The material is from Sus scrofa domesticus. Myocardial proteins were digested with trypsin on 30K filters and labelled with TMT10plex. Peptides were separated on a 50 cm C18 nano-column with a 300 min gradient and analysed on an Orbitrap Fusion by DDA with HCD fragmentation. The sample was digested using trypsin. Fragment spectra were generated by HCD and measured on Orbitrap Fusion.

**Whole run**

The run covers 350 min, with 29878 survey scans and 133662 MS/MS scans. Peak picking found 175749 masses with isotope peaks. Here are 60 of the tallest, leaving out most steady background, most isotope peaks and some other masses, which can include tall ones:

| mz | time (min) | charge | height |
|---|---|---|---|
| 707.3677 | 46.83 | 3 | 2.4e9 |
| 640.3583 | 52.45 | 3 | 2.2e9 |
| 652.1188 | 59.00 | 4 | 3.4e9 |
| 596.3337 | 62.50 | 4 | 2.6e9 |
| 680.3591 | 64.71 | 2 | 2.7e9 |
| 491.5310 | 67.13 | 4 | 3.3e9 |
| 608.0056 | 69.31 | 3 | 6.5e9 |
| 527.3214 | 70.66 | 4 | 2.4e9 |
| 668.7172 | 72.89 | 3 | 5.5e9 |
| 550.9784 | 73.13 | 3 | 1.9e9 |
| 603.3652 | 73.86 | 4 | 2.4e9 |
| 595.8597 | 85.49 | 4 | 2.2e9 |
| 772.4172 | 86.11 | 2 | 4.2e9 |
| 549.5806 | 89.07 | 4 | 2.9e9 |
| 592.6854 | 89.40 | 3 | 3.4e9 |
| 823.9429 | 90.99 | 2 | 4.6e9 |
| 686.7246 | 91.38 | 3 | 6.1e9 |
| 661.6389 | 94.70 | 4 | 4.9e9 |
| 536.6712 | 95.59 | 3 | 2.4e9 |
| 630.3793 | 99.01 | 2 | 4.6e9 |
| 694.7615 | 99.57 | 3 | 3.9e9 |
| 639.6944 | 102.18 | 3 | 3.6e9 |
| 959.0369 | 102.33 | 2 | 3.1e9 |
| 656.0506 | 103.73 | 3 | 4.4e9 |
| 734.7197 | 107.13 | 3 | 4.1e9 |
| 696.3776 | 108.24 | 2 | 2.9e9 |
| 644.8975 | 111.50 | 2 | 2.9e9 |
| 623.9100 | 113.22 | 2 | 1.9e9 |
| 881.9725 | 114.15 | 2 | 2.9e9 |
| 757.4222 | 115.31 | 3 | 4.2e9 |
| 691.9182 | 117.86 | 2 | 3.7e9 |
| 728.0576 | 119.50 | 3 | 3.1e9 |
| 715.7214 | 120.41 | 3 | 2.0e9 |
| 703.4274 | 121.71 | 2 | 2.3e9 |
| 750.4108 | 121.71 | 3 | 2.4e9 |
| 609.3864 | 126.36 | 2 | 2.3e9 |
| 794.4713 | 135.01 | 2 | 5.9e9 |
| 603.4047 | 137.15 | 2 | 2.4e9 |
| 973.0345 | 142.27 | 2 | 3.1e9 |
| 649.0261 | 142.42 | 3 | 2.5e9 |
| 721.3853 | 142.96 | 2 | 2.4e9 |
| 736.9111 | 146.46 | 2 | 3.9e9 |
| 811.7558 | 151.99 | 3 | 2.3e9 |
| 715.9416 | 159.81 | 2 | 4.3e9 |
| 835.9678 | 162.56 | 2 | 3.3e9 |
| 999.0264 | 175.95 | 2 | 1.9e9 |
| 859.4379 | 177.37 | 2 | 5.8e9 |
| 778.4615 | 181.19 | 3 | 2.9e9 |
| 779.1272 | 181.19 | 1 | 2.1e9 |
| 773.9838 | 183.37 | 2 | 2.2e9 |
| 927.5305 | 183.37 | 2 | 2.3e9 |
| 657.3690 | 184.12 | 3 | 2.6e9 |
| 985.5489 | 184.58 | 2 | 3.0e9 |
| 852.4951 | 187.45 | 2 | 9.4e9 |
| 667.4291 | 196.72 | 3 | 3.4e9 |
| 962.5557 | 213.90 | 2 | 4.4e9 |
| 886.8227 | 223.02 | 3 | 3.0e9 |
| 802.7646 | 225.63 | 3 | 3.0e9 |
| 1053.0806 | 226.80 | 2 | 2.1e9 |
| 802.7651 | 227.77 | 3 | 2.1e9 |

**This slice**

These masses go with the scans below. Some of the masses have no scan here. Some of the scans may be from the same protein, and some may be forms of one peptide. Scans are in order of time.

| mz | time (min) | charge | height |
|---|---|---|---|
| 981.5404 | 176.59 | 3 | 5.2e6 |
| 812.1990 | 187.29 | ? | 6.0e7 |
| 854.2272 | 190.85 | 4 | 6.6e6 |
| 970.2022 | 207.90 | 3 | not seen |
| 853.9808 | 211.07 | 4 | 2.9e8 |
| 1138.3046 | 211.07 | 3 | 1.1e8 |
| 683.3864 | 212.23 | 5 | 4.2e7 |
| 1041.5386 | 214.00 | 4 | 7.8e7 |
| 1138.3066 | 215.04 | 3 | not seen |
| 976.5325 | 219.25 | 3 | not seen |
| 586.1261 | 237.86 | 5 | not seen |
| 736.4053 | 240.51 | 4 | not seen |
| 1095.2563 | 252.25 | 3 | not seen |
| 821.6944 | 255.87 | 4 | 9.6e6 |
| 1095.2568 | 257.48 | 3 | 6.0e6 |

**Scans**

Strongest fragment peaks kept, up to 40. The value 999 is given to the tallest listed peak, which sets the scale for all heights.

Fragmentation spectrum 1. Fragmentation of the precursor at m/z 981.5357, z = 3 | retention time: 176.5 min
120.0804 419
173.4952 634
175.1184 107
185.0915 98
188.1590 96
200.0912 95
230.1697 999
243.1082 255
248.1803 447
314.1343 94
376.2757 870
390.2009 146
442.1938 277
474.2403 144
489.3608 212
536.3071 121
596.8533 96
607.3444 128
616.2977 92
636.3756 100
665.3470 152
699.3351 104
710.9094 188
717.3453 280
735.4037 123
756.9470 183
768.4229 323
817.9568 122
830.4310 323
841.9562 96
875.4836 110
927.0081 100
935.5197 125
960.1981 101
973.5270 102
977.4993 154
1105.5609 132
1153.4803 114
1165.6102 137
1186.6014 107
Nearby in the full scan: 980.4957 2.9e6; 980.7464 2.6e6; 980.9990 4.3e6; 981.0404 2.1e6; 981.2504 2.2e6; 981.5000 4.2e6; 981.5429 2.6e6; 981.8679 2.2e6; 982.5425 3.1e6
Possible peptides:
1. (+229.16)-SEFK(+229.16)LELDDVTSNM(+15.99)EQIIK(+229.16): probable
Protein: Myosin-7 (MYH7, P79293)
Interpreted peaks:
120.0804 → imm. F
230.1697 → intact tag
376.2757 → y1
489.3608 → y2
596.8533 → b6++
710.9094 → b8++
768.4229 → b9++
817.9568 → b10++

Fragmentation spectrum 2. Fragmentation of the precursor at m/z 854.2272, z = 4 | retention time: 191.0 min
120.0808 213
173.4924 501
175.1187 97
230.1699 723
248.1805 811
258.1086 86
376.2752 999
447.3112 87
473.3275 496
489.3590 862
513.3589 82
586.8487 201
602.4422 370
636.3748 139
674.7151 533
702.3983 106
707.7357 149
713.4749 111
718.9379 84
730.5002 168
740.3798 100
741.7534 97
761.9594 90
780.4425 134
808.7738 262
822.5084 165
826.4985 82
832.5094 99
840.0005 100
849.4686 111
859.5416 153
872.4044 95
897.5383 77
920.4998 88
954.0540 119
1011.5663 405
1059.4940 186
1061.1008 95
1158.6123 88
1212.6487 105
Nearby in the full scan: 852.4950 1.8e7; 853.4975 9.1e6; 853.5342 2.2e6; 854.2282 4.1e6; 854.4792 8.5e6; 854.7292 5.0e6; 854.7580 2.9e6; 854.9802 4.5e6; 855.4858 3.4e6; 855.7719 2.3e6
Possible peptides:
1. (+229.16)-EK(+229.16)SEFK(+229.16)LELDDVTSN(+0.98)MEQIIK(+229.16): probable
2. (+229.16)-EK(+229.16)SEFK(+229.16)LELDDVTSNMEQIIK(+229.16) as its M+1 isotope: outside chance
The extra dalton could be deamidation or an isotope peak.
Protein: Myosin-7 (MYH7, P79293)
Interpreted peaks (best match):
120.0808 → imm. F
230.1699 → intact tag
258.1086 → int(EQ)
376.2752 → y1
489.3590 → y2
602.4422 → y3
636.3748 → b10+++
674.7151 → b11+++
707.7357 → b12+++
713.4749 → y4-NH3
718.9379 → b6++
730.5002 → y4
808.7738 → b15+++
840.0005 → b8++
859.5416 → y5
954.0540 → b10++
1011.5663 → b11++
1061.1008 → b12++
1212.6487 → b15++

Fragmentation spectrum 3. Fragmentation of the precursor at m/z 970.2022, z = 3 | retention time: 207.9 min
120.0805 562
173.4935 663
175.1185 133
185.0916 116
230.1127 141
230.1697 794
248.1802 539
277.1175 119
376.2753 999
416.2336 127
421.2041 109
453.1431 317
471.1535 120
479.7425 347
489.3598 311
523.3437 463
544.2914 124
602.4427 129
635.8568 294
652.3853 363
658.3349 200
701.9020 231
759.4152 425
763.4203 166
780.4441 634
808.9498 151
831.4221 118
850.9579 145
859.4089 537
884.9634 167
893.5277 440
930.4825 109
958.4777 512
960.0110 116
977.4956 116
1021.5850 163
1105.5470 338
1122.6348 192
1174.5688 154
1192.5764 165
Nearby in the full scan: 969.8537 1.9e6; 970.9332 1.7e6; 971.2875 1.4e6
Possible peptides:
1. (+229.16)-SEFK(+229.16)LELD(-18.01)DVTSNMEQIIK(+229.16): outside chance
2. (+229.16)-SEFK(+229.16)LE(-18.01)LDDVTSNMEQIIK(+229.16): outside chance
3. (+229.16)-SE(-18.01)FK(+229.16)LELDDVTSNMEQIIK(+229.16): outside chance
Too few site-determining ions to place the modification firmly.
Protein: Myosin-7 (MYH7, P79293), if the peptide is right
Interpreted peaks (best match):
120.0805 → imm. F
230.1697 → intact tag
376.2753 → y1
489.3598 → y2
602.4427 → y3
701.9020 → b8++
759.4152 → b9++
808.9498 → b10++
850.9579 → b11-NH3++
960.0110 → b13++

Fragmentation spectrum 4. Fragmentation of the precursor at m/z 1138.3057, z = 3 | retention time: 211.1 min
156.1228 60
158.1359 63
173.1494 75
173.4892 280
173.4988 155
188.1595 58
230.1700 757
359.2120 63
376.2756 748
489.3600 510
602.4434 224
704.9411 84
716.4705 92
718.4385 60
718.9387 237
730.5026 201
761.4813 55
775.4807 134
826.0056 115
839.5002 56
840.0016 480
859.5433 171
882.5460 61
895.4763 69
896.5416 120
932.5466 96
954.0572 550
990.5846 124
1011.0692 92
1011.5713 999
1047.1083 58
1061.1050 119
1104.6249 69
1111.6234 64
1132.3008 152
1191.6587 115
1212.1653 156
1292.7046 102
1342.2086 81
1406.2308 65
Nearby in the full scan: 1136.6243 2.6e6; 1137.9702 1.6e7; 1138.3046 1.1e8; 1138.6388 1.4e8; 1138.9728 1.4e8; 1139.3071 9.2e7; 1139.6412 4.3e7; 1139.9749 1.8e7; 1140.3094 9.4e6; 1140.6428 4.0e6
Relative to scan 2, the neutral mass is about 0.98 Da lighter. Shared peaks include scan 2's b10++, b11++, b12++, y1, y2, y3, y4 and y5. Shifted by that mass, divided by the ion's charge: that scan's b15++ to 1212.1653.
Possible peptides:
1. (+229.16)-EK(+229.16)SEFK(+229.16)LELDDVTSNMEQIIK(+229.16): secure
Protein: Myosin-7 (MYH7, P79293)
Interpreted peaks:
230.1700 → intact tag
359.2120 → b1
376.2756 → y1
489.3600 → y2
602.4434 → y3
716.4705 → b2
718.9387 → b6++
730.5026 → y4
775.4807 → b7++
840.0016 → b8++
859.5433 → y5
896.5416 → b9++
932.5466 → b4
954.0572 → b10++
990.5846 → y6
1011.5713 → b11++
1061.1050 → b12++
1104.6249 → y7
1111.6234 → b13++
1132.3008 → precursor-H2O+++
1191.6587 → y8
1212.1653 → b15++
1292.7046 → y9
1342.2086 → b17++
1406.2308 → b18++

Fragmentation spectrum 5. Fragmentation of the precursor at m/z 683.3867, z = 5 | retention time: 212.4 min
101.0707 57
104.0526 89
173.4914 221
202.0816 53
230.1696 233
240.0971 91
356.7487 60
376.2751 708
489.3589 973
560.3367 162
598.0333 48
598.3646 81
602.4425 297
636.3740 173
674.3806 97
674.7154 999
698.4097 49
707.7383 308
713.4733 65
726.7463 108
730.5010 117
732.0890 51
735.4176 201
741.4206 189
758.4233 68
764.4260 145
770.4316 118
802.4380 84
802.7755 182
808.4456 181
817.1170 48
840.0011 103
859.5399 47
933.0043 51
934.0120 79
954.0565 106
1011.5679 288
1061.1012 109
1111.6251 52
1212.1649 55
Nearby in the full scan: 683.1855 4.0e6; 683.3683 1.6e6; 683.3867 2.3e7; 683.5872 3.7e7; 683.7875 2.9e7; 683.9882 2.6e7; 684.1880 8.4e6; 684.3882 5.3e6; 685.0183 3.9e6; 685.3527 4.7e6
Same neutral mass as scan 4, in a different charge state. The peaks in common include scan 4's b12++, b13++, b15++, y1, y2, y3, y4 and y5.
Possible peptides:
1. (+229.16)-EK(+229.16)SEFK(+229.16)LELDDVTSNMEQIIK(+229.16): secure
Protein: Myosin-7 (MYH7, P79293)
Interpreted peaks:
101.0707 → imm. Q
104.0526 → imm. M
202.0816 → int(SN)
230.1696 → intact tag
376.2751 → y1
489.3589 → y2
560.3367 → b8+++
598.0333 → b9+++
598.3646 → b9+++ M+1
602.4425 → y3
636.3740 → b10+++
674.7154 → b11+++
707.7383 → b12+++
713.4733 → y4-NH3
730.5010 → y4
741.4206 → b13+++
770.4316 → b14+++
808.4456 → b15+++
840.0011 → b8++
859.5399 → y5
954.0565 → b10++
1011.5679 → b11++
1061.1012 → b12++
1111.6251 → b13++
1212.1649 → b15++

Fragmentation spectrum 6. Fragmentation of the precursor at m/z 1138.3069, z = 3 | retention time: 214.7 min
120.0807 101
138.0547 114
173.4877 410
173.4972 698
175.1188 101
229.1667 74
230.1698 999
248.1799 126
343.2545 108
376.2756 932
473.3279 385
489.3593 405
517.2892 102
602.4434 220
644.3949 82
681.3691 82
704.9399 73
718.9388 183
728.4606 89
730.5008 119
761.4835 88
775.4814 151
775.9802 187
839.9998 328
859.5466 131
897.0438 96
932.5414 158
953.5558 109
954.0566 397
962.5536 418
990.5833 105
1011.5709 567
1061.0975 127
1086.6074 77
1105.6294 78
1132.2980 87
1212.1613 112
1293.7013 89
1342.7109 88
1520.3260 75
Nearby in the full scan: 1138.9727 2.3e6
The same neutral mass as scan 5, at another charge, but 2 min later. Shared peaks include scan 5's b11++, b12++, b15++, y1, y2, y3, y4 and y5.
Possible peptides:
1. (+229.16)-EK(+229.16)SEFK(+229.16)LELDDVTSNMEQIIK(+229.16): secure
Protein: Myosin-7 (MYH7, P79293)
Interpreted peaks:
120.0807 → imm. F
230.1698 → intact tag
376.2756 → y1
489.3593 → y2
602.4434 → y3
718.9388 → b6++
730.5008 → y4
775.4814 → b7++
775.9802 → b7++ M+1
839.9998 → b8++
859.5466 → y5
932.5414 → b4
954.0566 → b10++
990.5833 → y6
1011.5709 → b11++
1061.0975 → b12++
1086.6074 → y7-H2O
1132.2980 → precursor-H2O+++
1212.1613 → b15++

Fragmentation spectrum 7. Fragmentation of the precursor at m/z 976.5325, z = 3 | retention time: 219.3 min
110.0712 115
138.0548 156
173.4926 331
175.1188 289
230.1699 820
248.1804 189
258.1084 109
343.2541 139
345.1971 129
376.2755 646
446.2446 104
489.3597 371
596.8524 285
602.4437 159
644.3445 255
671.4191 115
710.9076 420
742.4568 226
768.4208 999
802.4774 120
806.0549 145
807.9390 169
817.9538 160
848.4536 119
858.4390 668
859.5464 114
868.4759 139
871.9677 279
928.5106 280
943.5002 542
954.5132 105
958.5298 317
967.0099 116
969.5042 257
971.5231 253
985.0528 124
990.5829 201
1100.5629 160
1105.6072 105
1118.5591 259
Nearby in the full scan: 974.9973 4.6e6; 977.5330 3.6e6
Compared with scan 2, this peptide measures about 486.30 Da lighter. Shared peaks include scan 2's y1, y2, y3 and y5. Shifted by that mass, divided by the ion's charge: scan 2's b8++ to 596.8524 (b6++ here), b10++ to 710.9076 (b8++ here), b11++ to 768.4208 (b9++ here), b12++ to 817.9538 (b10++ here), b15++ to 969.5042 (b13++ here).
Possible peptides:
1. (+229.16)-SEFK(+229.16)LELDDVTSN(+0.98)MEQIIK(+229.16): secure
Protein: Myosin-7 (MYH7, P79293)
Interpreted peaks:
230.1699 → intact tag
376.2755 → y1
446.2446 → b2
489.3597 → y2
596.8524 → b6++
602.4437 → y3
710.9076 → b8++
768.4208 → b9++
817.9538 → b10++
859.5464 → y5
868.4759 → b11++
969.5042 → b13++
990.5829 → y6
1105.6072 → y7

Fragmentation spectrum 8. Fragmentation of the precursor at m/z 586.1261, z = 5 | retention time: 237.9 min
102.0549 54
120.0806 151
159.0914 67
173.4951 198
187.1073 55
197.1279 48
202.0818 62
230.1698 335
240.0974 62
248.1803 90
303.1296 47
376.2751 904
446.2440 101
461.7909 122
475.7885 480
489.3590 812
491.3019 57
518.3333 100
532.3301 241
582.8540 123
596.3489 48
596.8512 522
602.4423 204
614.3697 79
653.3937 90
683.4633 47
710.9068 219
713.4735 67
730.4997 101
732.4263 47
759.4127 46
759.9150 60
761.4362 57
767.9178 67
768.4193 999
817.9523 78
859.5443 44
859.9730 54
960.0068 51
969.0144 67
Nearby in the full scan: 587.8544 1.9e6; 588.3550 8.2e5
Compared with scan 7, this peptide measures about 0.98 Da lighter. Recurring here: scan 7's b6++, b8++, b9++, b10++, y1, y2, y3 and y5. Moved by the same mass, divided by the ion's charge: that scan's b13++ to 969.0144.
Possible peptides:
1. (+229.16)-SEFK(+229.16)LELDDVTSNMEQIIK(+229.16): secure
Protein: Myosin-7 (MYH7, P79293)
Interpreted peaks:
102.0549 → imm. E
120.0806 → imm. F
202.0818 → int(SN)
230.1698 → intact tag
303.1296 → int(TSN)
376.2751 → y1
446.2440 → b2
475.7885 → b4++
489.3590 → y2
532.3301 → b5++
596.8512 → b6++
602.4423 → y3
653.3937 → b7++
710.9068 → b8++
713.4735 → y4-NH3
730.4997 → y4
759.4127 → b9-H2O++
759.9150 → b9-H2O++ M+1
768.4193 → b9++
817.9523 → b10++
859.5443 → y5
859.9730 → b11-NH3++
960.0068 → b13-H2O++
969.0144 → b13++

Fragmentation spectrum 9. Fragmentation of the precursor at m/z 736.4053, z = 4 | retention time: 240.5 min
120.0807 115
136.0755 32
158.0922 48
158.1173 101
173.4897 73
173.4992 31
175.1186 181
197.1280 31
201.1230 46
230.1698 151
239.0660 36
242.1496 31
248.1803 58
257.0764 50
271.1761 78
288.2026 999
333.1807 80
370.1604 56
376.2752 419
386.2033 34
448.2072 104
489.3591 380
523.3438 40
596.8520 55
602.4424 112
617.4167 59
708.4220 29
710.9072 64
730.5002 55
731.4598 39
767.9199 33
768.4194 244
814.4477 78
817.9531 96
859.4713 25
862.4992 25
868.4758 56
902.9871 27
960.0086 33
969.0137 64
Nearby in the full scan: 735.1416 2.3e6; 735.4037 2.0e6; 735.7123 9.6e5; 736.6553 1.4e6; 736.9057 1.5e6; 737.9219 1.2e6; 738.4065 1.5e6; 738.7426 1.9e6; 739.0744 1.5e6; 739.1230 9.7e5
Same neutral mass as scan 1, at another charge, but 64 min later. Recurring here: that scan's b6++, b8++, b9++, b10++, y1 and y2.
Possible peptides:
1. (+229.16)-SEFK(+229.16)LELDDVTSNM(+15.99)EQIIK(+229.16): secure
Protein: Myosin-7 (MYH7, P79293)
Interpreted peaks:
120.0807 → imm. F
201.1230 → int(VT)
230.1698 → intact tag
242.1496 → int(QI)
376.2752 → y1
489.3591 → y2
596.8520 → b6++
602.4424 → y3
710.9072 → b8++
730.5002 → y4
768.4194 → b9++
817.9531 → b10++
859.4713 → b11-H2O++
868.4758 → b11++
902.9871 → b12-H2O++
960.0086 → b13-H2O++
969.0137 → b13++

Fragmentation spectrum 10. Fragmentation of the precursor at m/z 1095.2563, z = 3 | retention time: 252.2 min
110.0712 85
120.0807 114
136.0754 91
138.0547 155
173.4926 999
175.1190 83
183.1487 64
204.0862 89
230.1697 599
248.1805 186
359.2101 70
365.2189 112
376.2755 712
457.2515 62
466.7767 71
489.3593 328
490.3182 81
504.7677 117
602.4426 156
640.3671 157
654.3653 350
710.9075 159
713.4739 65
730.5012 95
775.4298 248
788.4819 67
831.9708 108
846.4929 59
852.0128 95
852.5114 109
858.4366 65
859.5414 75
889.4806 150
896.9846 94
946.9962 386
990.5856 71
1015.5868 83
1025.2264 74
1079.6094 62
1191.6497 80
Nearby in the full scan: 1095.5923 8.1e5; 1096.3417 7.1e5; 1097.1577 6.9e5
Compared with scan 4, this peptide measures about 129.15 Da lighter. Recurring here: scan 4's b1, y1, y2, y3, y4, y5, y6 and y8. Moved by the same mass, divided by the ion's charge: scan 4's b6++ to 654.3653, b7++ to 710.9075, b8++ to 775.4298, b9++ to 831.9708, b10++ to 889.4806.
Possible peptides:
1. (+229.16)-EK(+229.16)SEFK(+100.02)LELDDVTSNMEQIIK(+229.16): probable
Protein: Myosin-7 (MYH7, P79293)
Interpreted peaks:
120.0807 → imm. F
230.1697 → intact tag
359.2101 → b1
376.2755 → y1
466.7767 → b4++
489.3593 → y2
602.4426 → y3
654.3653 → b6++
710.9075 → b7++
713.4739 → y4-NH3
730.5012 → y4
775.4298 → b8++
831.9708 → b9++
859.5414 → y5
889.4806 → b10++
946.9962 → b11++
990.5856 → y6
1079.6094 → b5
1191.6497 → y8

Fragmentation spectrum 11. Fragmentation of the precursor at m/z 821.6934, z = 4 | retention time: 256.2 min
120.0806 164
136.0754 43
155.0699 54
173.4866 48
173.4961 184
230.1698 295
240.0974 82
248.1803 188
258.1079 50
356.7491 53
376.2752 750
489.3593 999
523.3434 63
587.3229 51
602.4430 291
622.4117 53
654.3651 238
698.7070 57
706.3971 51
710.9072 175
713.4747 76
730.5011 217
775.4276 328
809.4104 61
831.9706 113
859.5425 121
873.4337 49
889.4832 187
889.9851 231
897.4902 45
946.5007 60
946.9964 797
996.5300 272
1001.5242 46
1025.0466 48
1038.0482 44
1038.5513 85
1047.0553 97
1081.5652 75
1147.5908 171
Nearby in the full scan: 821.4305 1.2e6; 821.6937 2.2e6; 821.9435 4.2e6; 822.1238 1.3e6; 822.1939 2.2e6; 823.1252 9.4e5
The same neutral mass as scan 10, at another charge, but 4 min later. A modification may sit on another residue here, which would move the fragments between the two sites. Recurring here: scan 10's b9++, b10++, b11++, y1, y2, y3, y4 and y5.
Possible peptides:
1. (+229.16)-EK(+100.02)SEFK(+229.16)LELDDVTSNMEQIIK(+229.16): favoured
Protein: Myosin-7 (MYH7, P79293), if the peptide is right
Interpreted peaks:
120.0806 → imm. F
230.1698 → intact tag
240.0974 → int(EQ-H2O)
258.1079 → int(EQ)
376.2752 → y1
489.3593 → y2
587.3229 → b2
602.4430 → y3
654.3651 → b6++
710.9072 → b7++
713.4747 → y4-NH3
730.5011 → y4
775.4276 → b8++
831.9706 → b9++
859.5425 → y5
889.4832 → b10++
889.9851 → b10++ M+1
946.9964 → b11++
996.5300 → b12++
1038.0482 → b13-H2O++
1038.5513 → b13-H2O++ M+1
1047.0553 → b13++
1081.5652 → b14-H2O++
1147.5908 → b15++

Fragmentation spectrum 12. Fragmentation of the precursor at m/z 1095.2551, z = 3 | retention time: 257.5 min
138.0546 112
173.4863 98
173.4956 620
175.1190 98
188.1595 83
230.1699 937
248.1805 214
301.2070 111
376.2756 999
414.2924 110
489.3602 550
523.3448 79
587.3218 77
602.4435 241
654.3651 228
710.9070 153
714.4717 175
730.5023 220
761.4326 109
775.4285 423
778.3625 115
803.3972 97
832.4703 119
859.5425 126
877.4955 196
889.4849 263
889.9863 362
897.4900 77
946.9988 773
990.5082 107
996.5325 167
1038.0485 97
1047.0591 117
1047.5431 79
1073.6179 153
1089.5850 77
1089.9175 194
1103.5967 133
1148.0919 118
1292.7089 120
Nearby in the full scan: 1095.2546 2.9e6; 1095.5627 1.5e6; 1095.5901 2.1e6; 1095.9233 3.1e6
Same precursor as scan 10, but 5 min later. A modification may sit on another residue here, which would move the fragments between the two sites. Recurring here: that scan's b8++, b10++, b11++, y1, y2, y3, y4 and y5.
Possible peptides:
1. (+229.16)-EK(+100.02)SEFK(+229.16)LELDDVTSNMEQIIK(+229.16): favoured
Protein: Myosin-7 (MYH7, P79293), if the peptide is right
Interpreted peaks:
230.1699 → intact tag
376.2756 → y1
489.3602 → y2
587.3218 → b2
602.4435 → y3
654.3651 → b6++
710.9070 → b7++
730.5023 → y4
775.4285 → b8++
803.3972 → b4
859.5425 → y5
889.4849 → b10++
889.9863 → b10++ M+1
946.9988 → b11++
996.5325 → b12++
1038.0485 → b13-H2O++
1047.0591 → b13++
1089.5850 → precursor-NH3+++
1089.9175 → precursor-NH3+++ M+1
1292.7089 → y9

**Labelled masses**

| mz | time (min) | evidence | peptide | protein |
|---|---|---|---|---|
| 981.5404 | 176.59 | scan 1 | (+229.16)-SEFK(+229.16)LELDDVTSNM(+15.99)EQIIK(+229.16) | MYH7 |
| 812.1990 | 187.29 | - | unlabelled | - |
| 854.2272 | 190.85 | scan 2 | (+229.16)-EK(+229.16)SEFK(+229.16)LELDDVTSN(+0.98)MEQIIK(+229.16) | MYH7 |
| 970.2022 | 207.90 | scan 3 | (+229.16)-SEFK(+229.16)LELD(-18.01)DVTSNMEQIIK(+229.16) (only a guess) | MYH7, if the peptide is right |
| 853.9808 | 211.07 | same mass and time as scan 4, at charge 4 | (+229.16)-EK(+229.16)SEFK(+229.16)LELDDVTSNMEQIIK(+229.16) | MYH7 |
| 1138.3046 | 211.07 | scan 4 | (+229.16)-EK(+229.16)SEFK(+229.16)LELDDVTSNMEQIIK(+229.16) | MYH7 |
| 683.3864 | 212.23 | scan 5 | (+229.16)-EK(+229.16)SEFK(+229.16)LELDDVTSNMEQIIK(+229.16) | MYH7 |
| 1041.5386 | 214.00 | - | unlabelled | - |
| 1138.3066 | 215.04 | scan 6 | (+229.16)-EK(+229.16)SEFK(+229.16)LELDDVTSNMEQIIK(+229.16) | MYH7 |
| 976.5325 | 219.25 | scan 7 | (+229.16)-SEFK(+229.16)LELDDVTSN(+0.98)MEQIIK(+229.16) | MYH7 |
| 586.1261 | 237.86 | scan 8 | (+229.16)-SEFK(+229.16)LELDDVTSNMEQIIK(+229.16) | MYH7 |
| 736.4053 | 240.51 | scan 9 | (+229.16)-SEFK(+229.16)LELDDVTSNM(+15.99)EQIIK(+229.16) | MYH7 |
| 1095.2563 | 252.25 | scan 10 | (+229.16)-EK(+229.16)SEFK(+100.02)LELDDVTSNMEQIIK(+229.16) | MYH7 |
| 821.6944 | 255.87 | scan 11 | (+229.16)-EK(+100.02)SEFK(+229.16)LELDDVTSNMEQIIK(+229.16) (uncertain) | MYH7, if the peptide is right |
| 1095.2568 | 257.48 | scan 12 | (+229.16)-EK(+100.02)SEFK(+229.16)LELDDVTSNMEQIIK(+229.16) (uncertain) | MYH7, if the peptide is right |

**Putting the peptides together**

- Scans 1, 2, 4, 5, 6, 7, 8, 9 and 10: 2 peptides of Myosin-7 (MYH7, P79293). These scans cover residues 1220-1240 of its 1935 residues. Scans 3, 11 and 12 may belong here too.